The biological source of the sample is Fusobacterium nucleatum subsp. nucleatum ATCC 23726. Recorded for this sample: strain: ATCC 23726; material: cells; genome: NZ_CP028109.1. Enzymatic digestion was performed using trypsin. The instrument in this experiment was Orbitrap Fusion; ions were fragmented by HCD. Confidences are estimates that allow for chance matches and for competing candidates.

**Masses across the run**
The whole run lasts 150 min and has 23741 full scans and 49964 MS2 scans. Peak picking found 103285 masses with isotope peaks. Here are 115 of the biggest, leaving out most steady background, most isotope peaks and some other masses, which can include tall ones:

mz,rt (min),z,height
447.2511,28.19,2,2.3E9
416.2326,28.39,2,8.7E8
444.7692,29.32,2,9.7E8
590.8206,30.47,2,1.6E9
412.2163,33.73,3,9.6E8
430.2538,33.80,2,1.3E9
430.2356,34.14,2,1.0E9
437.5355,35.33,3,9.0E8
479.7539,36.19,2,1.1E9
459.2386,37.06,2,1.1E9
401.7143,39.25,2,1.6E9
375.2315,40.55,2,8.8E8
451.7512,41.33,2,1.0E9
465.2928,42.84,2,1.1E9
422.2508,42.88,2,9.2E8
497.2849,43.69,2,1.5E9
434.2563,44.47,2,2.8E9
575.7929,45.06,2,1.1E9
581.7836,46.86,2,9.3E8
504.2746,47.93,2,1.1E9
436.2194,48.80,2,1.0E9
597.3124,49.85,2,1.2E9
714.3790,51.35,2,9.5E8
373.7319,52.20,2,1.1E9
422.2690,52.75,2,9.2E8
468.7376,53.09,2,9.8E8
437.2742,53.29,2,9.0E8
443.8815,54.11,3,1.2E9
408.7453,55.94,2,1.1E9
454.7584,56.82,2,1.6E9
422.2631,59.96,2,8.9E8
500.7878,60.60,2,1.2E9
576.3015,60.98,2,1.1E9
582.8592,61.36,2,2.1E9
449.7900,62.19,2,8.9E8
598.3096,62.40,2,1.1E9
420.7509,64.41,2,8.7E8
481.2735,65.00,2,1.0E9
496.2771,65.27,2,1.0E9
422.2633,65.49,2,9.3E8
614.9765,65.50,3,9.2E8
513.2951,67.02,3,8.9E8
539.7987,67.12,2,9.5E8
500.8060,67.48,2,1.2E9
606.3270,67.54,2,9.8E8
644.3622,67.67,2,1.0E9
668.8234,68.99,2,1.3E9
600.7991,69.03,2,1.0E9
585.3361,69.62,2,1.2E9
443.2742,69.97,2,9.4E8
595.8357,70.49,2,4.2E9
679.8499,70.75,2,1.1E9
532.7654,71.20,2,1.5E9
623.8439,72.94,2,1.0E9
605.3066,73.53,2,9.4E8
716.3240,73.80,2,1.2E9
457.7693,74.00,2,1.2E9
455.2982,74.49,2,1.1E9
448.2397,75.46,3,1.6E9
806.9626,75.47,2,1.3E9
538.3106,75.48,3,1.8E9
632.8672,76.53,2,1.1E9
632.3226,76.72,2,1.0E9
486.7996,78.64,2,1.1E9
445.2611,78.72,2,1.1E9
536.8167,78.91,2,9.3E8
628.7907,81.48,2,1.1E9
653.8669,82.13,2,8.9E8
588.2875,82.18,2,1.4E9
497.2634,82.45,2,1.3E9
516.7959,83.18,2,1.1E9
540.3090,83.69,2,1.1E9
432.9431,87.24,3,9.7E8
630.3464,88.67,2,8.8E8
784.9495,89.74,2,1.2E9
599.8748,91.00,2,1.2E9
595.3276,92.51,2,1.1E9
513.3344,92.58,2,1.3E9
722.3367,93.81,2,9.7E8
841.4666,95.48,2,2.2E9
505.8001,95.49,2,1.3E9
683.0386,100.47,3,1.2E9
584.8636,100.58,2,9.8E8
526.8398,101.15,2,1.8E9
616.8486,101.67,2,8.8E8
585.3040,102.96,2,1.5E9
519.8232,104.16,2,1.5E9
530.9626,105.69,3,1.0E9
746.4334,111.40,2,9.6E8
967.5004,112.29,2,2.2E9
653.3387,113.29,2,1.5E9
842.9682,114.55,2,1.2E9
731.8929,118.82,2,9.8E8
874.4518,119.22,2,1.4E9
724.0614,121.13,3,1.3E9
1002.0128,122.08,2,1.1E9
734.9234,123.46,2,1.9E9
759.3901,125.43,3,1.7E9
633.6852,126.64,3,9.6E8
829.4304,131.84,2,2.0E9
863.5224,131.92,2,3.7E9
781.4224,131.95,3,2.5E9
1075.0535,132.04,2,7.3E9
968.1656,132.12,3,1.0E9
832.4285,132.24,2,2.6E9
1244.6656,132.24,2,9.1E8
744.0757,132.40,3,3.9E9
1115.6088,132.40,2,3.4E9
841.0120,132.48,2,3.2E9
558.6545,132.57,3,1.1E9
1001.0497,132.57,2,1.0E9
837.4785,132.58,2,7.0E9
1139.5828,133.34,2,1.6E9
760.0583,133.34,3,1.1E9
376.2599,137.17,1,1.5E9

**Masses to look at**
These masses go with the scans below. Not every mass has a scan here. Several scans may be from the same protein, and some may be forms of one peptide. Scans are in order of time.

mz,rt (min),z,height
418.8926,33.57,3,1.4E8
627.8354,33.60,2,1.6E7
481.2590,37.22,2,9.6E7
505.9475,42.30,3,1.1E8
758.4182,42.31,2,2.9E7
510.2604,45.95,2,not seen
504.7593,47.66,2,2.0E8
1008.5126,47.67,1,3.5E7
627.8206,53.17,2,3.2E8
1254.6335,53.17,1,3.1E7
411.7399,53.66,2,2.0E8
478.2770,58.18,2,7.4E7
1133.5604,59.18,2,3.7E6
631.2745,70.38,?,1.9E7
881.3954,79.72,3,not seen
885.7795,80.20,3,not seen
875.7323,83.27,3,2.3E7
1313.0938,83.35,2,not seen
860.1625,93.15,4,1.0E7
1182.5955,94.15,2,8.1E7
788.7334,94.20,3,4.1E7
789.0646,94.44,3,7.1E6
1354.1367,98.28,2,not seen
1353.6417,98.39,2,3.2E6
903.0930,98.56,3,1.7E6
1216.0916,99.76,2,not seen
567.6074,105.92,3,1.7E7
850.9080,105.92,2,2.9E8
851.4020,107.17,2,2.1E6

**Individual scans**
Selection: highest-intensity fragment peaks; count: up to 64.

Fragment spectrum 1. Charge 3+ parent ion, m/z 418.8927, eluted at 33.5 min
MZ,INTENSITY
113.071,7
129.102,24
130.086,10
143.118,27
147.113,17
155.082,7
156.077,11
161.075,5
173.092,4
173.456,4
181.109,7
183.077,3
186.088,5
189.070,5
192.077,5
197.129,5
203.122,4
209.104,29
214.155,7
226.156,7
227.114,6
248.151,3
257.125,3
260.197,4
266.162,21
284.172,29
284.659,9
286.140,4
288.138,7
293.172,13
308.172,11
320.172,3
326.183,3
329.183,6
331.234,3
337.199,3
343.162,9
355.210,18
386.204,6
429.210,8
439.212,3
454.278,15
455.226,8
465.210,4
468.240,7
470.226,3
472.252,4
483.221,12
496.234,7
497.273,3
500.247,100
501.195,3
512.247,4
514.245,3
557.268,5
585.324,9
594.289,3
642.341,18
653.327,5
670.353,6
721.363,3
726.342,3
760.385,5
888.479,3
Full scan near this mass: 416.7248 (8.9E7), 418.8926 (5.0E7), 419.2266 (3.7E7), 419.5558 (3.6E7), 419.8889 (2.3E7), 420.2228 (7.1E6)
Candidate: AK[+14.0157]DGNIGMVAHK
Estimated probability: 0.85
Other candidates: none close
Protein: Autotransporter beta-domain protein (HMPREF0397_1283, D5RDJ8)
Fragment matches: 129.102 [y1-H2O+] | 130.086 [y1-NH3+] | 147.113 [y1+] | 161.075 [GM-CO internal] | 181.109 [AH-CO internal] | 189.070 [GM internal] | 197.129 [b2-NH3+] | 209.104 [AH internal] | 214.155 [b2+] | 266.162 [y2-H2O+] | 284.172 [y2+] | 288.138 [GMV internal] | 308.172 [VAH internal] | 329.183 [b3+] | 337.199 [y3-H2O+] | 355.210 [y3+] | 386.204 [b4+] | 429.210 [K[+14.0157]DGN internal] | 439.212 [MVAH internal] | 454.278 [y4+] | 472.252 [a5+] | 483.221 [b5-NH3+] | 500.247 [b5+] | 585.324 [y5+] | 642.341 [y6+] | 653.327 [b7-NH3+] | 670.353 [b7+]

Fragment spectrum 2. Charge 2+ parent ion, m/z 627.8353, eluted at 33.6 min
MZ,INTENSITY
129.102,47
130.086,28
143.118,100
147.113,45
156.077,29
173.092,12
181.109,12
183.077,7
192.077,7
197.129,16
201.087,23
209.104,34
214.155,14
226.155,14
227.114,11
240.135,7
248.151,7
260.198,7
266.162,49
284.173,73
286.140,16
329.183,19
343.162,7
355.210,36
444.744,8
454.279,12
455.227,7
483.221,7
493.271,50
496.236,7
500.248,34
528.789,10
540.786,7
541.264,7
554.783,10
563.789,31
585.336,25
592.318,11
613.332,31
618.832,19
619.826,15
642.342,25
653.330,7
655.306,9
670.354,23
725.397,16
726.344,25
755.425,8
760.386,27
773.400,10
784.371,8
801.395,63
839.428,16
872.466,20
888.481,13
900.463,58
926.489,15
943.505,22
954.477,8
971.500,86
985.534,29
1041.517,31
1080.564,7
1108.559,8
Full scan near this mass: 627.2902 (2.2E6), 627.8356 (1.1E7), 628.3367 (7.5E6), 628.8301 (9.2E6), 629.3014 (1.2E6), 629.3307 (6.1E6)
Same neutral mass as scan 1, at another charge and at about the same time. Shared peaks include that scan's b3+, b5+, b7+, y1+, y2+, y3+, y4+ and y6+.
Candidate: AK[+14.0157]DGNIGMVAHK
Estimated probability: 0.90
Other candidates: none close
Protein: Autotransporter beta-domain protein (HMPREF0397_1283, D5RDJ8)
Fragment matches: 129.102 [y1-H2O+] | 130.086 [y1-NH3+] | 147.113 [y1+] | 181.109 [AH-CO internal] | 197.129 [b2-NH3+] | 209.104 [AH internal] | 214.155 [b2+] | 266.162 [y2-H2O+] | 284.173 [y2+] | 329.183 [b3+] | 355.210 [y3+] | 454.279 [y4+] | 483.221 [b5-NH3+] | 500.248 [b5+] | 554.783 [b11++] | 585.336 [a6+] | 592.318 [y11++] | 613.332 [b6+] | 618.832 [precursor-H2O++] | 642.342 [y6+] | 653.330 [b7-NH3+] | 670.354 [b7+] | 755.425 [y7+] | 773.400 [a8+] | 784.371 [b8-NH3+] | 801.395 [b8+] | 872.466 [a9+] | 900.463 [b9+] | 926.489 [y9+] | 943.505 [a10+] | 954.477 [b10-NH3+] | 971.500 [b10+] | 1041.517 [y10+] | 1080.564 [a11+] | 1108.559 [b11+]

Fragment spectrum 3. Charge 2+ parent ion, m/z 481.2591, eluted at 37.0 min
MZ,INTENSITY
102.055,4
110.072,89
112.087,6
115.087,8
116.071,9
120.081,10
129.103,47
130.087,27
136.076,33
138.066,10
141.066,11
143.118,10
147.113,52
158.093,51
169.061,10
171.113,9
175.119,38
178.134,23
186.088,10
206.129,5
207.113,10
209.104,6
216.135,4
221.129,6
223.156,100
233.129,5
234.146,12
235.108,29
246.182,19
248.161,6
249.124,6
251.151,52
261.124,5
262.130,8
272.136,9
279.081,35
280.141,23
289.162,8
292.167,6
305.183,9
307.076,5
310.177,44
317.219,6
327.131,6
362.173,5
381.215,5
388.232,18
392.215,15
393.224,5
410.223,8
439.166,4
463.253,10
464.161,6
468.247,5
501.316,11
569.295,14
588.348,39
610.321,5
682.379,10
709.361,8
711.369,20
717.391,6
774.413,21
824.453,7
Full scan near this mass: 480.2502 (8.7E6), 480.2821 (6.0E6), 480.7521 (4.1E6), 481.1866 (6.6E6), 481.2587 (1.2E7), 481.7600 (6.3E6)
Candidate: HITFASGTK
Estimated probability: 0.99
Other candidates: none close
Protein: Autotransporter beta-domain protein (HMPREF0397_1283, D5RDJ8)
Fragment matches: 110.072 [imm H] | 120.081 [imm F] | 129.103 [y1-H2O+] | 130.087 [y1-NH3+] | 147.113 [y1+] | 223.156 [a2+] | 248.161 [y2+] | 251.151 [b2+] | 305.183 [y3+] | 392.215 [y4+] | 463.253 [y5+] | 610.321 [y6+] | 711.369 [y7+] | 824.453 [y8+]
Likely also present: ANGESLVNR, charge 2, m/z 480.25; its peaks: 175.119 [y1+] | 186.088 [b2+] | 289.162 [y2+] | 388.232 [y3+] | 501.316 [y4+] | 588.348 [y5+] | 717.391 [y6+] | 774.413 [y7+]

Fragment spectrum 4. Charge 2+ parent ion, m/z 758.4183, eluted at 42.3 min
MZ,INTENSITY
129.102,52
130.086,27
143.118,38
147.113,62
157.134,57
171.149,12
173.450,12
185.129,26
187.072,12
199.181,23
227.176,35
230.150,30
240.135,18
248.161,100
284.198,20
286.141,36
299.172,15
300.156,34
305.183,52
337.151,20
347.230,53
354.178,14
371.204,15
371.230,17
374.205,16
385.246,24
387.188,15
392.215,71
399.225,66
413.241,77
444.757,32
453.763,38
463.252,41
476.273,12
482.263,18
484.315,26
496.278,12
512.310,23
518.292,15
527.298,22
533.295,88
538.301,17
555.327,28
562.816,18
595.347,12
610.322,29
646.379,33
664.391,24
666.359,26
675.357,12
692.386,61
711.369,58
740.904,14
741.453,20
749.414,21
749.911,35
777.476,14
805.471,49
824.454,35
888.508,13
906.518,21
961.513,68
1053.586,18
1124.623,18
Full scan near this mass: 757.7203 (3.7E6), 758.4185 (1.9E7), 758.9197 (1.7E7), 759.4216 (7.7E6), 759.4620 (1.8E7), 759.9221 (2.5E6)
Against scan 3, this peptide measures about 554.32 Da heavier. Recurring here: scan 3's y1+, y2+, y3+, y4+, y5+, y6+, y7+ and y8+. Moved by the same mass: that scan's b2+ to 805.471 (b7+ here).
Candidate: AINNK[+14.0157]HITFASGTK
Estimated probability: 0.90
Other candidates: none close
Protein: Autotransporter beta-domain protein (HMPREF0397_1283, D5RDJ8)
Fragment matches: 129.102 [y1-H2O+] | 130.086 [y1-NH3+] | 147.113 [y1+] | 157.134 [a2+] | 185.129 [b2+] | 230.150 [y2-H2O+] | 248.161 [y2+] | 299.172 [b3+] | 305.183 [y3+] | 371.204 [NNK[+14.0157] internal] | 374.205 [y4-H2O+] | 392.215 [y4+] | 444.757 [b8-H2O++] | 453.763 [b8++] | 463.252 [y5+] | 518.292 [b9-H2O++] | 527.298 [b9++] | 538.301 [b5-NH3+] | 555.327 [b5+] | 562.816 [b10++] | 610.322 [y6+] | 664.391 [a6+] | 666.359 [y12++] | 675.357 [b6-NH3+] | 692.386 [b6+] | 711.369 [y7+] | 749.414 [precursor-H2O++] | 749.911 [precursor-NH3++] | 777.476 [a7+] | 805.471 [b7+] | 824.454 [y8+] | 888.508 [b8-H2O+] | 906.518 [b8+] | 961.513 [y9+] | 1053.586 [b9+] | 1124.623 [b10+]

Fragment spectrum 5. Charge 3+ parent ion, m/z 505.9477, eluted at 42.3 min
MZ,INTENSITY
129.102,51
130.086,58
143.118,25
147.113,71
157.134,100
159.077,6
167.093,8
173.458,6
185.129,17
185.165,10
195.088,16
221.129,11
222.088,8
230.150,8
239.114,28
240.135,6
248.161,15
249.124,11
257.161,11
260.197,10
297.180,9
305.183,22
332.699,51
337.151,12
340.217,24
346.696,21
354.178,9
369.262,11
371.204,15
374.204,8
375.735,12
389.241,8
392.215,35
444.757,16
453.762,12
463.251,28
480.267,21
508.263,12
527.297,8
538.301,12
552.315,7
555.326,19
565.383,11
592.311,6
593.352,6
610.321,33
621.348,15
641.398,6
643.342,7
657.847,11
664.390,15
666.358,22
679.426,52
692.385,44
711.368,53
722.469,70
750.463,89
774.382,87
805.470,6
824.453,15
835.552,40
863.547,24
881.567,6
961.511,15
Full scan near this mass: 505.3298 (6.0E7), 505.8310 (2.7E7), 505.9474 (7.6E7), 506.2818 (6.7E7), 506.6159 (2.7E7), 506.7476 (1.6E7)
Same neutral mass as scan 4, at another charge and at about the same time. Recurring here: that scan's y3+, y4+, y5+, y6+, y7+, y8+, y9+ and y12++.
Candidate: AINNK[+14.0157]HITFASGTK
Estimated probability: 0.90
Other candidates: none close
Protein: Autotransporter beta-domain protein (HMPREF0397_1283, D5RDJ8)
Fragment matches: 129.102 [y1-H2O+] | 130.086 [y1-NH3+] | 147.113 [y1+] | 157.134 [a2+] | 159.077 [AS internal] | 185.129 [b2+] | 221.129 [TF-CO internal] | 230.150 [y2-H2O+] | 248.161 [y2+] | 249.124 [TF internal] | 257.161 [NK[+14.0157] internal] | 305.183 [y3+] | 346.696 [b6++] | 371.204 [NNK[+14.0157] internal] | 374.204 [y4-H2O+] | 392.215 [y4+] | 444.757 [b8-H2O++] | 453.762 [b8++] | 463.251 [y5+] | 508.263 [NNK[+14.0157]H internal] | 527.297 [b9++] | 538.301 [b5-NH3+] | 552.315 [y10++] | 555.326 [b5+] | 592.311 [y6-H2O+] | 610.321 [y6+] | 657.847 [y12-NH3++] | 664.390 [a6+] | 666.358 [y12++] | 692.385 [b6+] | 711.368 [y7+] | 805.470 [b7+] | 824.453 [y8+] | 961.511 [y9+]

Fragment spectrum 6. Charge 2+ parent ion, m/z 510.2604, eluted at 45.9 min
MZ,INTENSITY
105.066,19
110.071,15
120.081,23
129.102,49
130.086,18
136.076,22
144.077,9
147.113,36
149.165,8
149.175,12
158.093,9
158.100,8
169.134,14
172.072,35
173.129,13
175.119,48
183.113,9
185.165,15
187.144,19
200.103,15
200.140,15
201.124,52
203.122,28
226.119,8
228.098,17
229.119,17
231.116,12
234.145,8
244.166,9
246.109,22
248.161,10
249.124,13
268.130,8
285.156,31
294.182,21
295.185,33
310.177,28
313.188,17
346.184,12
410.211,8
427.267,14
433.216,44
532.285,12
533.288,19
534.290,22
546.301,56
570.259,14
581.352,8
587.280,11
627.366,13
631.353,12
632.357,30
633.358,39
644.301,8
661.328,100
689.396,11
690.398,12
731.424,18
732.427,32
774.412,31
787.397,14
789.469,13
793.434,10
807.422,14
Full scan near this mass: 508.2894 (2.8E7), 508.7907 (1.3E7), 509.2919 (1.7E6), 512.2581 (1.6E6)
Candidate: SGTIDLSGNR
Estimated probability: 0.99
Other candidates: none close
Protein: Autotransporter beta-domain protein (HMPREF0397_1283, D5RDJ8)
Fragment matches: 158.093 [y1-NH3+] | 175.119 [y1+] | 228.098 [b3-H2O+] | 246.109 [b3+] | 346.184 [y3+] | 433.216 [y4+] | 546.301 [y5+] | 644.301 [y6-NH3+] | 661.328 [y6+] | 774.412 [y7+]

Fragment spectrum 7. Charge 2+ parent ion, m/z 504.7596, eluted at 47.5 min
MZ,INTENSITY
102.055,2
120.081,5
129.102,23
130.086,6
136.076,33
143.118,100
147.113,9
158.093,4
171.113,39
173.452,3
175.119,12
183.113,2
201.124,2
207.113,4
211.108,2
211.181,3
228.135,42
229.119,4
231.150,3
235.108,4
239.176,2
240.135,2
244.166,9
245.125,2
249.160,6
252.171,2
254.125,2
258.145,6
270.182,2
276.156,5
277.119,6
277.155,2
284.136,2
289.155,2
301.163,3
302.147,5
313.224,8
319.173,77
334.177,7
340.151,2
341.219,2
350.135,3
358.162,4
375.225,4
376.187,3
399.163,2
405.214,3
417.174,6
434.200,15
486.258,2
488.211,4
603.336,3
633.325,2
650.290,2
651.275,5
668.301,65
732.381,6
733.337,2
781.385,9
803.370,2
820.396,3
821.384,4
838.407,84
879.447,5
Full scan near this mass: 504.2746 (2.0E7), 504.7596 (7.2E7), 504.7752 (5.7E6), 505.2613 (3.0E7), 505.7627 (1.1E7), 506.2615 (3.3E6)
Candidate: AVGLYADGSR
Estimated probability: 0.99
Other candidates: none close
Protein: Autotransporter beta-domain protein (HMPREF0397_1283, D5RDJ8)
Fragment matches: 136.076 [imm Y] | 143.118 [a2+] | 158.093 [y1-NH3+] | 171.113 [b2+] | 175.119 [y1+] | 207.113 [YA-CO internal] | 228.135 [b3+] | 235.108 [YA internal] | 245.125 [y2-NH3+] | 249.160 [LY-CO internal] | 270.182 [VGL internal] | 277.155 [LY internal] | 301.163 [y3-H2O+] | 302.147 [y3-NH3+] | 313.224 [a4+] | 319.173 [y3+] | 334.177 [GLY internal] | 341.219 [b4+] | 350.135 [YAD internal] | 417.174 [y4-NH3+] | 434.200 [y4+] | 488.211 [y5-NH3+] | 650.290 [y6-H2O+] | 651.275 [y6-NH3+] | 668.301 [y6+] | 781.385 [y7+] | 820.396 [y8-H2O+] | 821.384 [y8-NH3+] | 838.407 [y8+]
Likely also present: KFEVEVEK, charge 2, m/z 504.27; its peaks: 147.113 [y1+] | 276.156 [y2+] | 375.225 [y3+] | 405.214 [b3+] | 603.336 [y5+] | 633.325 [b5+] | 732.381 [y6+] | 879.447 [y7+]

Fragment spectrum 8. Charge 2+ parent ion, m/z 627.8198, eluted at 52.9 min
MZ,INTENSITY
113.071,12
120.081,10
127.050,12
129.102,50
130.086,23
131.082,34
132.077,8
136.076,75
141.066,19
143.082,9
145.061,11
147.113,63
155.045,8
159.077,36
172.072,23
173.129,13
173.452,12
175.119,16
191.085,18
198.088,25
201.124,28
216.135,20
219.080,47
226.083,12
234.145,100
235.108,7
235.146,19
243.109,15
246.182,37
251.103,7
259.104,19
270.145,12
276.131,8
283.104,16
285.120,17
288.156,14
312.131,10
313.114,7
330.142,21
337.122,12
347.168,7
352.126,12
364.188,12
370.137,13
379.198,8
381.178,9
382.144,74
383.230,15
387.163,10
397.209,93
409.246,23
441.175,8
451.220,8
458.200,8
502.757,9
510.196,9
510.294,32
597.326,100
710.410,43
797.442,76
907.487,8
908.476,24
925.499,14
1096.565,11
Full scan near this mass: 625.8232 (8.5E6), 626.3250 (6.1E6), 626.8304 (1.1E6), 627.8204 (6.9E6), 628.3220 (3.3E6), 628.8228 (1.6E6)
Candidate: ASGNQSISLYSK
Estimated probability: 0.99
Other candidates: none close
Protein: Autotransporter beta-domain protein (HMPREF0397_1283, D5RDJ8)
Fragment matches: 127.050 [SG-H2O internal] | 129.102 [y1-H2O+] | 130.086 [y1-NH3+] | 131.082 [a2+] | 136.076 [imm Y] | 141.066 [b2-H2O+] | 145.061 [SG internal] | 147.113 [y1+] | 159.077 [b2+] | 172.072 [GN internal] | 173.129 [SI-CO internal] | 198.088 [b3-H2O+] | 201.124 [SI internal] | 216.135 [y2-H2O+] | 234.145 [y2+] | 243.109 [NQ internal] | 251.103 [YS internal] | 259.104 [SGN internal] | 270.145 [SIS-H2O internal] | 288.156 [SIS internal] | 312.131 [b4-H2O+] | 313.114 [b4-NH3+] | 330.142 [b4+] | 364.188 [SLY internal] | 379.198 [y3-H2O+] | 387.163 [SGNQ internal] | 397.209 [y3+] | 441.175 [b5-NH3+] | 451.220 [SLYS internal] | 458.200 [b5+] | 510.294 [y4+] | 597.326 [y5+] | 710.410 [y6+] | 797.442 [y7+] | 907.487 [y8-H2O+] | 908.476 [y8-NH3+] | 925.499 [y8+] | 1096.565 [y10+]

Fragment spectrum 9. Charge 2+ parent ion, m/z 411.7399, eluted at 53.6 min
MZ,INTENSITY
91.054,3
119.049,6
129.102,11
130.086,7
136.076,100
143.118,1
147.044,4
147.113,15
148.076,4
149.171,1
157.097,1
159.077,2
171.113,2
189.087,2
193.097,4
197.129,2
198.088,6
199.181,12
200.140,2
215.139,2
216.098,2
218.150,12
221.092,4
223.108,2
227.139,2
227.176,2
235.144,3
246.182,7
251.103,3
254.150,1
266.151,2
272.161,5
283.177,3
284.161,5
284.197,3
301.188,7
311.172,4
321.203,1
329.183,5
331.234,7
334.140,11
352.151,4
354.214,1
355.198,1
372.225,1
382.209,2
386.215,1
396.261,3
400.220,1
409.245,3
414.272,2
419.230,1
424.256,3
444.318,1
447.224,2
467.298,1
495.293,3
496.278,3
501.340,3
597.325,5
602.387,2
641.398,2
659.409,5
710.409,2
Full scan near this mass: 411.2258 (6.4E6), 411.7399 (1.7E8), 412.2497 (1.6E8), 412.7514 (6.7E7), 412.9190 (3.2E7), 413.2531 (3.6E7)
Candidate: YGTGLLAK
Estimated probability: 0.99
Other candidates: none close
Protein: Autotransporter beta-domain protein (HMPREF0397_1283, D5RDJ8)
Fragment matches: 129.102 [y1-H2O+] | 130.086 [y1-NH3+] | 136.076 [imm Y] | 143.118 [GL-CO internal] | 147.113 [y1+] | 159.077 [GT internal] | 171.113 [GL internal] | 193.097 [a2+] | 198.088 [GTG-H2O internal] | 200.140 [y2-H2O+] | 216.098 [GTG internal] | 218.150 [y2+] | 221.092 [b2+] | 254.150 [TGL-H2O internal] | 272.161 [TGL internal] | 284.197 [GLL internal] | 321.203 [y7-H2O++] | 329.183 [GTGL internal] | 331.234 [y3+] | 444.318 [y4+] | 501.340 [y5+] | 602.387 [y6+] | 641.398 [y7-H2O+] | 659.409 [y7+]
Likely also present: ILTSYVK, charge 2, m/z 412.25; its peaks: 227.176 [b2+] | 246.182 [y2+] | 409.245 [y3+] | 496.278 [y4+] | 597.325 [y5+] | 710.409 [y6+]

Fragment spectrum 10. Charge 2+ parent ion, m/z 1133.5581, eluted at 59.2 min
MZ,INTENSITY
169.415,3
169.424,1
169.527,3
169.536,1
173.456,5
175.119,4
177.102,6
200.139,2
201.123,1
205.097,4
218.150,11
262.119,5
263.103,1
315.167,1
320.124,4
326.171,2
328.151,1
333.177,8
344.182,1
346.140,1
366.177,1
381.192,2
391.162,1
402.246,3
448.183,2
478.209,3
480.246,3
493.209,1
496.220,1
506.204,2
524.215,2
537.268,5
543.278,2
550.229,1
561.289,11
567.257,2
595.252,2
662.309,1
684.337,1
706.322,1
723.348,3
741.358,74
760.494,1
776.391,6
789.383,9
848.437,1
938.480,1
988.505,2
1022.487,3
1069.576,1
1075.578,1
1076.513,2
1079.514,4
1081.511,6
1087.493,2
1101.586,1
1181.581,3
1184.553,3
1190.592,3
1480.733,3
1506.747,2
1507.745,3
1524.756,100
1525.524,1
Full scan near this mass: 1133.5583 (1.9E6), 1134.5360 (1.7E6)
Candidate: FNLTGN[+0.9840]VEGDIKSGGTAFYFK
Estimated probability: 0.25
Other candidates: FN[+0.9840]LTGNVEGDIKSGGTAFYFK (0.15); FNLTGNVEGDIKSGGTAFYFK via the M+1 peak (0.10)
The extra dalton could be deamidation or an isotope peak.
Protein: Autotransporter beta-domain protein (HMPREF0397_1283, D5RDJ8), if the peptide is right
Fragment matches, assuming the first: 262.119 [b2+] | 776.391 [y6+]

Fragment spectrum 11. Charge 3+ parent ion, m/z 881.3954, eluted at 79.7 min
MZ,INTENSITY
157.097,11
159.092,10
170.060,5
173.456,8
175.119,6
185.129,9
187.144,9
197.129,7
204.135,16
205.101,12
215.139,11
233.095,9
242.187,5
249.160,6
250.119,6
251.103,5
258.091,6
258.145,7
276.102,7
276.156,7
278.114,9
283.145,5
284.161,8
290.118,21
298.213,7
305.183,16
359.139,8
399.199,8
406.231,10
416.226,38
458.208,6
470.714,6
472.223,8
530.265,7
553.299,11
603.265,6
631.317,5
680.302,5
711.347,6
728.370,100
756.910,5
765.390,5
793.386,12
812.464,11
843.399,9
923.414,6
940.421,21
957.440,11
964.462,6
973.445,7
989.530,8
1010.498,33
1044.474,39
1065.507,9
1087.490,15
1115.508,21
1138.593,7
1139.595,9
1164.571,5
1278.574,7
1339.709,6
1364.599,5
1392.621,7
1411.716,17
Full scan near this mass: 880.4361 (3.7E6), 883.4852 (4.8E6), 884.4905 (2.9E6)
Candidate: LEAHN[+0.9840]GGLM[+15.9949]FYNYASNDPTNPSGR
Estimated probability: 0.90
Other candidates: none close
Protein: Autotransporter beta-domain protein (HMPREF0397_1283, D5RDJ8)
Fragment matches: 175.119 [y1+] | 215.139 [a2+] | 250.119 [YN-CO internal] | 278.114 [YN internal] | 399.199 [y4-NH3+] | 416.226 [y4+] | 470.714 [b9++] | 530.265 [y5+] | 631.317 [y6+] | 680.302 [b7+] | 711.347 [y7-NH3+] | 728.370 [y7+] | 765.390 [a8+] | 793.386 [b8+] | 843.399 [y8+] | 940.421 [b9+] | 957.440 [y9+] | 1044.474 [y10+] | 1087.490 [b10+] | 1115.508 [y11+] | 1278.574 [y12+] | 1364.599 [b12+] | 1392.621 [y13+]

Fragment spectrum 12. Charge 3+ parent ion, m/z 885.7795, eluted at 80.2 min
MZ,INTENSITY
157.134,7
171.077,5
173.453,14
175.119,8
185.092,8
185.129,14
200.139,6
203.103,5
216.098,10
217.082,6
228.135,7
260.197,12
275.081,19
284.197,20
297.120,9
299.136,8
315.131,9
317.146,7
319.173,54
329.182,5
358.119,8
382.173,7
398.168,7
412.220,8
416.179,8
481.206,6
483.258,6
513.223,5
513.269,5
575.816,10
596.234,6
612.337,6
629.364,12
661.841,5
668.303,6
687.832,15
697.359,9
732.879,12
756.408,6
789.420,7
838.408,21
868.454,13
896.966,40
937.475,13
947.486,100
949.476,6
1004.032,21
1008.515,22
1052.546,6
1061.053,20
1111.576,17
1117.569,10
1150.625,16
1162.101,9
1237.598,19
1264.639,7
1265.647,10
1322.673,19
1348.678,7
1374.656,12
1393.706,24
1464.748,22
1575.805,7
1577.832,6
Relative to scan 7, the neutral mass is about 1646.81 Da heavier. Recurring here: scan 7's y1+, y3+, y6+ and y8+.
Candidate: GSSTTTNITGGTIAAGDK[+14.0157]AVGLYADGSR
Estimated probability: 0.90
Other candidates: none close
Protein: Autotransporter beta-domain protein (HMPREF0397_1283, D5RDJ8)
Fragment matches: 157.134 [IA-CO internal] | 175.119 [y1+] | 185.092 [TT-H2O internal] | 185.129 [IA internal] | 200.139 [NI-CO internal] | 203.103 [TT internal] | 216.098 [TN internal] | 228.135 [NI internal] | 299.136 [TTN-H2O internal] | 315.131 [b4-H2O+] | 317.146 [TTN internal] | 319.173 [y3+] | 329.182 [TNI internal] | 416.179 [b5-H2O+] | 575.816 [y11++] | 661.841 [y13++] | 668.303 [y6+] | 697.359 [y14++] | 732.879 [y15++] | 789.420 [y16++] | 838.408 [y8+] | 868.454 [y18++] | 896.966 [y19++] | 937.475 [y9+] | 947.486 [y20++] | 1004.032 [y21++] | 1008.515 [y10+] | 1052.546 [y22-NH3++] | 1061.053 [y22++] | 1111.576 [b24++] | 1150.625 [y11+] | 1162.101 [y24++] | 1265.647 [y12+] | 1322.673 [y13+] | 1393.706 [y14+] | 1464.748 [y15+] | 1577.832 [y16+]

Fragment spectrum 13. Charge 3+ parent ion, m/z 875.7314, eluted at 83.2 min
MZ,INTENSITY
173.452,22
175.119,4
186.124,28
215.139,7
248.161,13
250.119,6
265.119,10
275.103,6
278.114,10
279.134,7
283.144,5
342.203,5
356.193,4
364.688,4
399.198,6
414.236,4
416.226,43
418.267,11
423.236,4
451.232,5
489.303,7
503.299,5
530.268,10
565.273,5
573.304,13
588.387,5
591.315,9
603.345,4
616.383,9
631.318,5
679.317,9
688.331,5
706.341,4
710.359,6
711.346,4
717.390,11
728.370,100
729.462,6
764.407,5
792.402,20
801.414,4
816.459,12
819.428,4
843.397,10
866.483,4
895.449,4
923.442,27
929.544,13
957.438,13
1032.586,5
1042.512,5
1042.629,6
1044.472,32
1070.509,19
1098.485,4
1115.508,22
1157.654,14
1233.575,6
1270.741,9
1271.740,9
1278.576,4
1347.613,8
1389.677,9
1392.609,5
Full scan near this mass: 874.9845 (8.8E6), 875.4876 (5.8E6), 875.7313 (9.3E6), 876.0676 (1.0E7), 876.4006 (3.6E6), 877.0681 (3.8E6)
Compared with scan 11, this peptide measures about 16.99 Da lighter. Recurring here: that scan's y6+, y7+, y8+, y9+, y10+, y11+, y12+ and y13+. Shifted by that mass: scan 11's b9+ to 923.442, b10+ to 1070.509, b12+ to 1347.613.
Candidate: LEAHNGGLMFYNYASNDPTNPSGR
Estimated probability: 0.99
Other candidates: none close
Protein: Autotransporter beta-domain protein (HMPREF0397_1283, D5RDJ8)
Fragment matches: 175.119 [y1+] | 215.139 [a2+] | 250.119 [YN-CO internal] | 278.114 [YN internal] | 283.144 [b5++] | 364.688 [y7++] | 399.198 [y4-NH3+] | 416.226 [y4+] | 423.236 [a4+] | 451.232 [b4+] | 530.268 [y5+] | 565.273 [b5+] | 631.318 [y6+] | 679.317 [b7+] | 710.359 [y7-H2O+] | 711.346 [y7-NH3+] | 728.370 [y7+] | 764.407 [a8+] | 792.402 [b8+] | 843.397 [y8+] | 895.449 [a9+] | 923.442 [b9+] | 957.438 [y9+] | 1042.512 [a10+] | 1044.472 [y10+] | 1070.509 [b10+] | 1098.485 [y11-NH3+] | 1115.508 [y11+] | 1233.575 [b11+] | 1278.576 [y12+] | 1347.613 [b12+] | 1392.609 [y13+]
Likely also present: EYGKIDILVNNAGITK, charge 2, m/z 874.49; its peaks: 248.161 [y2+] | 418.267 [y4+] | 489.303 [y5+] | 591.315 [b5+] | 603.345 [y6+] | 706.341 [b6+] | 717.390 [y7+] | 816.459 [y8+] | 819.428 [b7+] | 929.544 [y9+] | 1042.629 [y10+] | 1157.654 [y11+] | 1270.741 [y12+]

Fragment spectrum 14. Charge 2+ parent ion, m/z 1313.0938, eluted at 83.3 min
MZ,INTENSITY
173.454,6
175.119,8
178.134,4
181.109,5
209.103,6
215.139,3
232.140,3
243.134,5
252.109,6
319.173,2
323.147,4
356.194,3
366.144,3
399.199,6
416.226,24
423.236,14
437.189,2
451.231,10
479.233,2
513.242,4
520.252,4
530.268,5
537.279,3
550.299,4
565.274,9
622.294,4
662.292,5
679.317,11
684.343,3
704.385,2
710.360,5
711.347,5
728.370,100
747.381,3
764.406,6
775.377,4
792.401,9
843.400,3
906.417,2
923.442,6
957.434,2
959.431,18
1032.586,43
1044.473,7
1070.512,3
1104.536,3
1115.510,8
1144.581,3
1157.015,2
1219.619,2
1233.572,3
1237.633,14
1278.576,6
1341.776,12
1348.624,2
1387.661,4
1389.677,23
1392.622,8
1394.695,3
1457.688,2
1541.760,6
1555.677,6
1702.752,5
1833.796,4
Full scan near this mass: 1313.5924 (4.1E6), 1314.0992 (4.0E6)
The same neutral mass as scan 13, at another charge and at about the same time. Recurring here: that scan's y5+, y7+, y8+, y9+, y10+, y11+, y12+ and y13+.
Candidate: LEAHNGGLMFYNYASNDPTNPSGR
Estimated probability: 0.99
Other candidates: none close
Protein: Autotransporter beta-domain protein (HMPREF0397_1283, D5RDJ8)
Fragment matches: 175.119 [y1+] | 181.109 [AH-CO internal] | 209.103 [AH internal] | 215.139 [a2+] | 232.140 [y2+] | 243.134 [b2+] | 252.109 [HN internal] | 319.173 [y3+] | 323.147 [AHN internal] | 399.199 [y4-NH3+] | 416.226 [y4+] | 423.236 [a4+] | 451.231 [b4+] | 513.242 [y5-NH3+] | 530.268 [y5+] | 537.279 [a5+] | 565.274 [b5+] | 622.294 [b6+] | 662.292 [b7-NH3+] | 679.317 [b7+] | 710.360 [y7-H2O+] | 711.347 [y7-NH3+] | 728.370 [y7+] | 764.406 [a8+] | 775.377 [b8-NH3+] | 792.401 [b8+] | 843.400 [y8+] | 906.417 [b9-NH3+] | 923.442 [b9+] | 957.434 [y9+] | 1044.473 [y10+] | 1070.512 [b10+] | 1115.510 [y11+] | 1233.572 [b11+] | 1278.576 [y12+] | 1392.622 [y13+] | 1555.677 [y14+] | 1702.752 [y15+] | 1833.796 [y16+]

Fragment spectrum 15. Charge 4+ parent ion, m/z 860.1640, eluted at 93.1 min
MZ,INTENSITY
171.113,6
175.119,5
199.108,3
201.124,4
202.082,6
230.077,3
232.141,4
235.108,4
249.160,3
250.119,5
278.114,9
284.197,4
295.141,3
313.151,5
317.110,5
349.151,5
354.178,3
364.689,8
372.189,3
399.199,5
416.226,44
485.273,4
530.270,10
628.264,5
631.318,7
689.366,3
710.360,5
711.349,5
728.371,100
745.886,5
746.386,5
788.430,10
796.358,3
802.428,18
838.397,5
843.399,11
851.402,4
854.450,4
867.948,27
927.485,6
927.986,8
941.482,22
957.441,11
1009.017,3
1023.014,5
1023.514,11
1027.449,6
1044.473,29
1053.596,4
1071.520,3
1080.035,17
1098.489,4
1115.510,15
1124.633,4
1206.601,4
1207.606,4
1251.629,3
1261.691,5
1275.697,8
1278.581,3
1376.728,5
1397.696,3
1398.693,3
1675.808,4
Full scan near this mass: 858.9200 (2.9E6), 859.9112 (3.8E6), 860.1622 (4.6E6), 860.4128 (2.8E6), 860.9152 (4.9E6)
Candidate: IGISNPTKLEAHN[+0.9840]GGLMFYNYASNDPTNPSGR via the M+1 peak
Estimated probability: 0.90
Other candidates: none close
Protein: Autotransporter beta-domain protein (HMPREF0397_1283, D5RDJ8)
Fragment matches: 171.113 [b2+] | 175.119 [y1+] | 199.108 [PT internal] | 201.124 [IS internal] | 202.082 [SN internal] | 230.077 [ND internal] | 232.141 [y2+] | 235.108 [YA internal] | 250.119 [YN-CO internal] | 278.114 [YN internal] | 284.197 [b3+] | 295.141 [NPT-H2O internal] | 313.151 [NPT internal] | 317.110 [SND internal] | 349.151 [NYA internal] | 364.689 [y7++] | 372.189 [GISN internal] | 399.199 [y4-NH3+] | 416.226 [y4+] | 485.273 [b5+] | 530.270 [y5+] | 631.318 [y6+] | 710.360 [y7-H2O+] | 711.349 [y7-NH3+] | 728.371 [y7+] | 745.886 [b15++] | 746.386 [b15++ M+1] | 802.428 [b16++] | 843.399 [y8+] | 867.948 [b17++] | 941.482 [b18++] | 957.441 [y9+] | 1023.014 [b19++] | 1023.514 [b19++ M+1] | 1027.449 [y10-NH3+] | 1044.473 [y10+] | 1053.596 [b10+] | 1071.520 [b20-NH3++] | 1080.035 [b20++] | 1098.489 [y11-NH3+] | 1115.510 [y11+] | 1124.633 [b11+] | 1261.691 [b12+] | 1278.581 [y12+] | 1376.728 [b13+]

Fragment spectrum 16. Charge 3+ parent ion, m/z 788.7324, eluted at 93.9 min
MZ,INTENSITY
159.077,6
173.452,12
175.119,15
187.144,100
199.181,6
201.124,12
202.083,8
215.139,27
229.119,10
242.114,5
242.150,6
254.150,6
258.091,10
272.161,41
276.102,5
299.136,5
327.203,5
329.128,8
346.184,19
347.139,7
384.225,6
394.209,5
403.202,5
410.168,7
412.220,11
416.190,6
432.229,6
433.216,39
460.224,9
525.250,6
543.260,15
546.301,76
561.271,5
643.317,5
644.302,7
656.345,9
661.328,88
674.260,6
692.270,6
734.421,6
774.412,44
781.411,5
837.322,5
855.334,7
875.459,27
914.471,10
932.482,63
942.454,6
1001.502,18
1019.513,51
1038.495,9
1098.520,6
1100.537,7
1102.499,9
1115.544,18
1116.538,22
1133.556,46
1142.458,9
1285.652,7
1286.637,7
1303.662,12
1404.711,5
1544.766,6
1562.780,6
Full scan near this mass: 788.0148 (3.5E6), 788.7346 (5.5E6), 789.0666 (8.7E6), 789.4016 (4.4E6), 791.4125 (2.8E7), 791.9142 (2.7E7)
Against scan 6, this peptide measures about 1344.67 Da heavier. Recurring here: that scan's y1+, y3+, y4+, y5+, y6+ and y7+.
Candidate: TIGMSALQGTTGLNSGTIDLSGNR
Estimated probability: 0.99
Other candidates: none close
Protein: Autotransporter beta-domain protein (HMPREF0397_1283, D5RDJ8)
Fragment matches: 159.077 [SA internal] | 175.119 [y1+] | 187.144 [a2+] | 201.124 [LS internal] | 202.083 [NS internal] | 215.139 [b2+] | 229.119 [ID internal] | 242.150 [LQ internal] | 254.150 [b3-H2O+] | 258.091 [GMS-H2O internal] | 272.161 [b3+] | 276.102 [GMS internal] | 346.184 [y3+] | 347.139 [GMSA internal] | 403.202 [b4+] | 416.190 [y4-NH3+] | 433.216 [y4+] | 543.260 [b6-H2O+] | 546.301 [y5+] | 561.271 [b6+] | 643.317 [y6-H2O+] | 644.302 [y6-NH3+] | 656.345 [b7-H2O+] | 661.328 [y6+] | 774.412 [y7+] | 875.459 [y8+] | 914.471 [y9-H2O+] | 932.482 [y9+] | 1001.502 [y10-H2O+] | 1019.513 [y10+] | 1100.537 [b12-H2O+] | 1115.544 [y11-H2O+] | 1116.538 [y11-NH3+] | 1133.556 [y11+] | 1285.652 [y13-H2O+] | 1286.637 [y13-NH3+] | 1303.662 [y13+] | 1404.711 [y14+] | 1544.766 [y16-H2O+] | 1562.780 [y16+]

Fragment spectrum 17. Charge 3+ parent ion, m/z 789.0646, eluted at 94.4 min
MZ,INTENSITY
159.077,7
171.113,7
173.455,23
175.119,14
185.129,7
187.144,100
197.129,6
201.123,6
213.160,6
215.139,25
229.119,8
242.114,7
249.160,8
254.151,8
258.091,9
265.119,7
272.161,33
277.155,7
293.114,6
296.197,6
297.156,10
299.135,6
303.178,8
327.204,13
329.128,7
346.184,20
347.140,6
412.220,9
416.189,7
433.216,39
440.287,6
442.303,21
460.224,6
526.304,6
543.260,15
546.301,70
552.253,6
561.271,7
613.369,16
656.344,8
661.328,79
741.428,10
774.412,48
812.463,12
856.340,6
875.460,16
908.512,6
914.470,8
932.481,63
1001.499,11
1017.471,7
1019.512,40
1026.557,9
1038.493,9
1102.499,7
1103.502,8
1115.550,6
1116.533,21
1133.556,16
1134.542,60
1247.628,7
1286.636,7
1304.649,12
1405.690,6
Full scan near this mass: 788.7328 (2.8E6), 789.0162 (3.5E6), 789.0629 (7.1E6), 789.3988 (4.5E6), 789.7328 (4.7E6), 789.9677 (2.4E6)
Relative to scan 16, this peptide measures about 1.00 Da heavier. The peaks in common include that scan's y3+, y4+, y5+, y6+, y7+, y8+, y9+ and y10+. Shifted by that mass: scan 16's y11+ to 1134.542, y13+ to 1304.649, y14+ to 1405.690.
Candidate: TIGMSALQGTTGLN[+0.9840]SGTIDLSGNR
Estimated probability: 0.85
Other candidates: TIGMSALQGTTGLNSGTIDLSGNR via the M+1 peak (0.05)
The extra dalton could be deamidation or an isotope peak.
Protein: Autotransporter beta-domain protein (HMPREF0397_1283, D5RDJ8)
Fragment matches, assuming the first: 159.077 [SA internal] | 171.113 [IG internal] | 175.119 [y1+] | 185.129 [AL internal] | 187.144 [a2+] | 197.129 [b2-H2O+] | 201.123 [LS internal] | 215.139 [b2+] | 229.119 [LN[+0.9840] internal] | 254.151 [b3-H2O+] | 272.161 [b3+] | 346.184 [y3+] | 347.140 [GMSA internal] | 416.189 [y4-NH3+] | 433.216 [y4+] | 543.260 [b6-H2O+] | 546.301 [y5+] | 561.271 [b6+] | 656.344 [b7-H2O+] | 661.328 [y6+] | 774.412 [y7+] | 875.460 [y8+] | 914.470 [y9-H2O+] | 932.481 [y9+] | 1001.499 [y10-H2O+] | 1019.512 [y10+] | 1116.533 [y11-H2O+] | 1134.542 [y11+] | 1247.628 [y12+] | 1286.636 [y13-H2O+] | 1304.649 [y13+] | 1405.690 [y14+]

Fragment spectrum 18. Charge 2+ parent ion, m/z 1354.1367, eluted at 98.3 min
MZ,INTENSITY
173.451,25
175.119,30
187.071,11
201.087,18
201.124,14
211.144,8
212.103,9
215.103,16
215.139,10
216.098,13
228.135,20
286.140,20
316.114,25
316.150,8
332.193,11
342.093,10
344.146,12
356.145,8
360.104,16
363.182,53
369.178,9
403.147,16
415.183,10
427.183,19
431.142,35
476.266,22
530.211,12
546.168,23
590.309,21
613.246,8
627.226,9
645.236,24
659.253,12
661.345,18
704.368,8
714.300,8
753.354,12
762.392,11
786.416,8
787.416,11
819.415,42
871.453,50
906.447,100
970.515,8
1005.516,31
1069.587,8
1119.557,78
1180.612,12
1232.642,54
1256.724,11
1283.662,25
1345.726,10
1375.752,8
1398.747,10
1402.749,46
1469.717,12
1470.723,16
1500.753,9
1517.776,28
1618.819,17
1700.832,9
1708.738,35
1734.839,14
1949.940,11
Candidate: VDAEDDITNDTN[+0.9840]GIINVSGTANIGMR via the M+1 peak
Estimated probability: 0.90
Other candidates: none close
Protein: Autotransporter beta-domain protein (HMPREF0397_1283, D5RDJ8)
Fragment matches: 175.119 [y1+] | 187.071 [DA internal] | 201.087 [AE internal] | 215.103 [b2+] | 215.139 [IT internal] | 216.098 [TN internal] | 228.135 [IN internal] | 286.140 [b3+] | 316.114 [DAE internal] | 342.093 [EDD-H2O internal] | 344.146 [DDI internal] | 360.104 [EDD internal] | 363.182 [y3+] | 415.183 [b4+] | 431.142 [DAED internal] | 476.266 [y4+] | 530.211 [b5+] | 590.309 [y5+] | 627.226 [b6-H2O+] | 645.236 [b6+] | 661.345 [y6+] | 762.392 [y7+] | 819.415 [y8+] | 906.447 [y9+] | 1005.516 [y10+] | 1119.557 [y11+] | 1232.642 [y12+] | 1345.726 [y13+] | 1402.749 [y14+] | 1500.753 [y15-NH3+] | 1517.776 [y15+] | 1618.819 [y16+]

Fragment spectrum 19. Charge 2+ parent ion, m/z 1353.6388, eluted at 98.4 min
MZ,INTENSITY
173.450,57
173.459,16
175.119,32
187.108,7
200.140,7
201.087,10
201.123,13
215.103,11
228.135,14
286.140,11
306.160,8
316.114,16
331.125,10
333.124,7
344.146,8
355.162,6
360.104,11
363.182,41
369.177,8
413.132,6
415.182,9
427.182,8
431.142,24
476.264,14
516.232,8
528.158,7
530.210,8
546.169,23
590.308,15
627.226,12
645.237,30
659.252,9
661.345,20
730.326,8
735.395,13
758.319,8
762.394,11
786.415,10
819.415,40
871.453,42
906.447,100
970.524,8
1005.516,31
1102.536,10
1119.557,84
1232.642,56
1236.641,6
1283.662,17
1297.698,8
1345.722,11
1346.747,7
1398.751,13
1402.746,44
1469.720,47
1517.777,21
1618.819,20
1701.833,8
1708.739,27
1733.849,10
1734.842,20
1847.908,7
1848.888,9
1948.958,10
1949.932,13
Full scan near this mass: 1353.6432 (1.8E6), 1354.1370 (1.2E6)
Candidate: VDAEDDITNDTN[+0.9840]GIINVSGTANIGMR
Estimated probability: 0.99
Other candidates: none close
Protein: Autotransporter beta-domain protein (HMPREF0397_1283, D5RDJ8)
Fragment matches: 175.119 [y1+] | 187.108 [a2+] | 200.140 [IN-CO internal] | 201.087 [AE internal] | 215.103 [b2+] | 228.135 [IN internal] | 286.140 [b3+] | 306.160 [y2+] | 316.114 [DAE internal] | 331.125 [TND internal] | 344.146 [DDI internal] | 360.104 [EDD internal] | 363.182 [y3+] | 415.182 [b4+] | 431.142 [DAED internal] | 476.264 [y4+] | 530.210 [b5+] | 590.308 [y5+] | 627.226 [b6-H2O+] | 645.237 [b6+] | 661.345 [y6+] | 730.326 [a7+] | 758.319 [b7+] | 762.394 [y7+] | 819.415 [y8+] | 906.447 [y9+] | 1005.516 [y10+] | 1102.536 [y11-NH3+] | 1119.557 [y11+] | 1232.642 [y12+] | 1345.722 [y13+] | 1402.746 [y14+] | 1517.777 [y15+] | 1618.819 [y16+] | 1733.849 [y17+] | 1847.908 [y18+]

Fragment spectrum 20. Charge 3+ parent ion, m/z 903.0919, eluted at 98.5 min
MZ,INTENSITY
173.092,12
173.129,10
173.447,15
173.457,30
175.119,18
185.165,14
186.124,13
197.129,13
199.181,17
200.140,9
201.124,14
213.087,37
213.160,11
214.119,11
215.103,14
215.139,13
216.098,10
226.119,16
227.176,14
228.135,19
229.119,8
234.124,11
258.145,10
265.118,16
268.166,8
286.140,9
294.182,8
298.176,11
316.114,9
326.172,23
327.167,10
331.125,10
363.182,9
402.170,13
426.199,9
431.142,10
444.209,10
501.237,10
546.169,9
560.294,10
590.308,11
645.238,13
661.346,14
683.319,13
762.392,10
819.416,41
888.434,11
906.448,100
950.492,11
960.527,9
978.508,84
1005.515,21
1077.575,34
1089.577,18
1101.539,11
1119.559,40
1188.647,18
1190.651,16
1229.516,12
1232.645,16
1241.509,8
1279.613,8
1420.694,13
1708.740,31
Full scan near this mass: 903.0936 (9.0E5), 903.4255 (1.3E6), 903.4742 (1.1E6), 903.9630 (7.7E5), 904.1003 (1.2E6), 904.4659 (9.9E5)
Candidate: VDAEDDITNDTN[+0.9840]GIINVSGTANIGMR via the M+1 peak
Estimated probability: 0.75
Other candidates: VDAEDDITN[+0.9840]DTNGIINVSGTANIGMR via the M+1 peak (0.15)
Protein: Autotransporter beta-domain protein (HMPREF0397_1283, D5RDJ8)
Fragment matches, assuming the first: 175.119 [y1+] | 215.103 [b2+] | 258.145 [a3+] | 286.140 [b3+] | 316.114 [DAE internal] | 331.125 [TND internal] | 363.182 [y3+] | 431.142 [DAED internal] | 444.209 [DITN internal] | 590.308 [y5+] | 645.238 [b6+] | 661.346 [y6+] | 762.392 [y7+] | 819.416 [y8+] | 888.434 [y9-H2O+] | 906.448 [y9+] | 1005.515 [y10+] | 1101.539 [y11-H2O+] | 1119.559 [y11+] | 1232.645 [y12+]

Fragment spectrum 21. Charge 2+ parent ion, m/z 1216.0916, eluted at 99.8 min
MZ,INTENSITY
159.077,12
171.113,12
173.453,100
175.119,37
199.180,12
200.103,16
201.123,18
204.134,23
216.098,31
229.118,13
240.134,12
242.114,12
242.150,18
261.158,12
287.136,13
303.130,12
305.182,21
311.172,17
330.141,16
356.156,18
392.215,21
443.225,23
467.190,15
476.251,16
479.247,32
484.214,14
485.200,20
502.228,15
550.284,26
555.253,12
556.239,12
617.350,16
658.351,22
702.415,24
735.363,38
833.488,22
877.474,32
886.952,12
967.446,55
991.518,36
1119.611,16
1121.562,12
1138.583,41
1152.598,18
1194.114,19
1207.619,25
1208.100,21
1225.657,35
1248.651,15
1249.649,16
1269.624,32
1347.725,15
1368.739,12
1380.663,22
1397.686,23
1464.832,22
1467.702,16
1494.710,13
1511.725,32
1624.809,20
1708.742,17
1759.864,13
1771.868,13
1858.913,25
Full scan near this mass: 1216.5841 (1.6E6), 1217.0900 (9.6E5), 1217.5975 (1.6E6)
Candidate: GAASNTASFLNQMFNK[+14.0157]GQASSTGK
Estimated probability: 0.90
Other candidates: none close
Protein: Autotransporter beta-domain protein (HMPREF0397_1283, D5RDJ8)
Fragment matches: 159.077 [AS internal] | 200.103 [b3+] | 204.134 [y2+] | 216.098 [NT internal] | 261.158 [FL internal] | 287.136 [b4+] | 303.130 [SNT internal] | 305.182 [y3+] | 392.215 [y4+] | 479.247 [y5+] | 484.214 [b6-H2O+] | 485.200 [b6-NH3+] | 502.228 [b6+] | 550.284 [y6+] | 555.253 [b7-H2O+] | 556.239 [b7-NH3+] | 735.363 [y8+] | 877.474 [y9+] | 991.518 [y10+] | 1121.562 [y11-NH3+] | 1138.583 [y11+] | 1269.624 [y12+] | 1380.663 [y13-NH3+] | 1397.686 [y13+] | 1494.710 [y14-NH3+] | 1511.725 [y14+] | 1624.809 [y15+] | 1771.868 [y16+] | 1858.913 [y17+]

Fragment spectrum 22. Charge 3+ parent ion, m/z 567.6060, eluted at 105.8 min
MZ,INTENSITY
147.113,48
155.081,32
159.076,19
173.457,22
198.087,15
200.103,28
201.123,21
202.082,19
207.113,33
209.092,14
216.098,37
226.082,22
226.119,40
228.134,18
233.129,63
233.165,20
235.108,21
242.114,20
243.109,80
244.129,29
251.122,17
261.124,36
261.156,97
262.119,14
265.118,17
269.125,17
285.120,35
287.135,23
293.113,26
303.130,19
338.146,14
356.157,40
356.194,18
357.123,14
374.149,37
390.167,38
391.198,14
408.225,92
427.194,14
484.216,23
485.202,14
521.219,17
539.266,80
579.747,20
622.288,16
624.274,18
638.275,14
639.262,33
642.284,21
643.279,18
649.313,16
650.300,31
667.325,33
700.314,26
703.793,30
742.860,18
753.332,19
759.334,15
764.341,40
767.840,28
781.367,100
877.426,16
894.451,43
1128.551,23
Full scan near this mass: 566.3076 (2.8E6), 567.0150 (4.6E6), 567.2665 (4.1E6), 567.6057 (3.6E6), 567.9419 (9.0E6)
Relative to scan 21, this peptide measures about 730.37 Da lighter. Shared peaks include scan 21's b3+ and b4+. Shifted by that mass: scan 21's y13+ to 667.325 (y5+ here), y14+ to 781.367 (y6+ here), y15+ to 894.451 (y7+ here), y17+ to 1128.551 (y9+ here).
Candidate: GAASNTASFLNQMFNK
Estimated probability: 0.99
Other candidates: none close
Protein: Autotransporter beta-domain protein (HMPREF0397_1283, D5RDJ8)
Fragment matches: 147.113 [y1+] | 159.076 [AS internal] | 198.087 [NT-H2O internal] | 200.103 [b3+] | 202.082 [SN internal] | 207.113 [SF-CO internal] | 216.098 [NT internal] | 228.134 [LN internal] | 235.108 [SF internal] | 243.109 [NQ internal] | 244.129 [y2-NH3+] | 261.156 [y2+] | 262.119 [FN internal] | 269.125 [b4-H2O+] | 285.120 [SNT-H2O internal] | 287.135 [b4+] | 303.130 [SNT internal] | 356.194 [LNQ internal] | 374.149 [NQM internal] | 391.198 [y3-NH3+] | 408.225 [y3+] | 484.216 [b6-H2O+] | 485.202 [b6-NH3+] | 521.219 [NQMF internal] | 539.266 [y4+] | 642.284 [b8-H2O+] | 650.300 [y5-NH3+] | 667.325 [y5+] | 764.341 [y6-NH3+] | 781.367 [y6+] | 877.426 [y7-NH3+] | 894.451 [y7+] | 1128.551 [y9+]

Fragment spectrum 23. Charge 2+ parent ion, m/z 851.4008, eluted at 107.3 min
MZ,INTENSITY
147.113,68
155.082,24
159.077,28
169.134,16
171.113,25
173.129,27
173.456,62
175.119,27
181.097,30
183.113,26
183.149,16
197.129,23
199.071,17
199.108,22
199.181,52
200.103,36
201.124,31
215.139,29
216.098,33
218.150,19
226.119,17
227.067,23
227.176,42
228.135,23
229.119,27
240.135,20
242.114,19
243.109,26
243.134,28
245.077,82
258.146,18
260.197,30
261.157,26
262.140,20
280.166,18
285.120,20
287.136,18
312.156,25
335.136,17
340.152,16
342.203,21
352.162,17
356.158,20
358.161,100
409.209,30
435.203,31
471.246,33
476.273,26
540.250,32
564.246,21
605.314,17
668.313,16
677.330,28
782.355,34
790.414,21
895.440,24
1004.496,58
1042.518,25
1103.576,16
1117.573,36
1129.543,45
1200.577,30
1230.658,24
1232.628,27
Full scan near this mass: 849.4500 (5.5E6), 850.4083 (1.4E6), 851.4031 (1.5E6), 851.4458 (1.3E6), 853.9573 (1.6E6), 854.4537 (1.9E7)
Compared with scan 22, this peptide measures about 0.99 Da heavier. Recurring here: scan 22's b3+, b4+ and y1+. Moved by the same mass: scan 22's y2+ to 262.140, y3+ to 409.209, y4+ to 540.250, y5+ to 668.313, y6+ to 782.355.
Candidate: GAASNTASFLNQMFN[+0.9840]K
Estimated probability: 0.98
Other candidates: none close
Protein: Autotransporter beta-domain protein (HMPREF0397_1283, D5RDJ8)
Fragment matches: 147.113 [y1+] | 200.103 [b3+] | 262.140 [y2+] | 287.136 [b4+] | 409.209 [y3+] | 540.250 [y4+] | 668.313 [y5+] | 782.355 [y6+] | 895.440 [y7+] | 1042.518 [y8+] | 1129.543 [y9+] | 1200.577 [y10+]

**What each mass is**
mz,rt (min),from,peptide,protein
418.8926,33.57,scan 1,AK[+14.0157]DGNIGMVAHK,Autotransporter beta-domain protein (D5RDJ8)
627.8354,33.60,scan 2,AK[+14.0157]DGNIGMVAHK,Autotransporter beta-domain protein (D5RDJ8)
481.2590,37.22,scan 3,HITFASGTK,Autotransporter beta-domain protein (D5RDJ8)
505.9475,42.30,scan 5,AINNK[+14.0157]HITFASGTK,Autotransporter beta-domain protein (D5RDJ8)
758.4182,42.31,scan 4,AINNK[+14.0157]HITFASGTK,Autotransporter beta-domain protein (D5RDJ8)
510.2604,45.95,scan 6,SGTIDLSGNR,Autotransporter beta-domain protein (D5RDJ8)
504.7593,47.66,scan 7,AVGLYADGSR,Autotransporter beta-domain protein (D5RDJ8)
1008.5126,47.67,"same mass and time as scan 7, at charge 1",AVGLYADGSR,Autotransporter beta-domain protein (D5RDJ8)
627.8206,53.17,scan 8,ASGNQSISLYSK,Autotransporter beta-domain protein (D5RDJ8)
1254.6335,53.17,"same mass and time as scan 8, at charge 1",ASGNQSISLYSK,Autotransporter beta-domain protein (D5RDJ8)
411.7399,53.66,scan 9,YGTGLLAK,Autotransporter beta-domain protein (D5RDJ8)
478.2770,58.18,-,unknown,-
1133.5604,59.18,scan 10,FNLTGN[+0.9840]VEGDIKSGGTAFYFK (only a guess),"Autotransporter beta-domain protein (D5RDJ8), if the peptide is right"
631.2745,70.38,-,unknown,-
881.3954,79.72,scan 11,LEAHN[+0.9840]GGLM[+15.9949]FYNYASNDPTNPSGR,Autotransporter beta-domain protein (D5RDJ8)
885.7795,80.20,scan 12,GSSTTTNITGGTIAAGDK[+14.0157]AVGLYADGSR,Autotransporter beta-domain protein (D5RDJ8)
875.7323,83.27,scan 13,LEAHNGGLMFYNYASNDPTNPSGR,Autotransporter beta-domain protein (D5RDJ8)
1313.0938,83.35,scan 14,LEAHNGGLMFYNYASNDPTNPSGR,Autotransporter beta-domain protein (D5RDJ8)
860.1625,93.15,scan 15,IGISNPTKLEAHN[+0.9840]GGLMFYNYASNDPTNPSGR via the M+1 peak,Autotransporter beta-domain protein (D5RDJ8)
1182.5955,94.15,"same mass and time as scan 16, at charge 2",TIGMSALQGTTGLNSGTIDLSGNR,Autotransporter beta-domain protein (D5RDJ8)
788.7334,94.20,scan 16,TIGMSALQGTTGLNSGTIDLSGNR,Autotransporter beta-domain protein (D5RDJ8)
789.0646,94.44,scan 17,TIGMSALQGTTGLN[+0.9840]SGTIDLSGNR,Autotransporter beta-domain protein (D5RDJ8)
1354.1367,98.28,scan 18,VDAEDDITNDTN[+0.9840]GIINVSGTANIGMR via the M+1 peak,Autotransporter beta-domain protein (D5RDJ8)
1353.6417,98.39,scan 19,VDAEDDITNDTN[+0.9840]GIINVSGTANIGMR,Autotransporter beta-domain protein (D5RDJ8)
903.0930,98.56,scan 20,VDAEDDITNDTN[+0.9840]GIINVSGTANIGMR via the M+1 peak (uncertain),Autotransporter beta-domain protein (D5RDJ8)
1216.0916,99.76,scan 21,GAASNTASFLNQMFNK[+14.0157]GQASSTGK,Autotransporter beta-domain protein (D5RDJ8)
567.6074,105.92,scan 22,GAASNTASFLNQMFNK,Autotransporter beta-domain protein (D5RDJ8)
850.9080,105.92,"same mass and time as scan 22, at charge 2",GAASNTASFLNQMFNK,Autotransporter beta-domain protein (D5RDJ8)
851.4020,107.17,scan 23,GAASNTASFLNQMFN[+0.9840]K,Autotransporter beta-domain protein (D5RDJ8)

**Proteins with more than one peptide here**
- Scans 1, 2, 3, 4, 5, 6, 7, 8, 9, 11, 12, 13, 14, 15, 16, 17, 18, 19, 20, 21, 22 and 23: 14 peptides of Autotransporter beta-domain protein (HMPREF0397_1283, D5RDJ8). These scans cover residues 659-684, 715-726, 730-751, 774-797, 816-887 and 909-932 of its 2368 residues. Scan 10 may belong here too.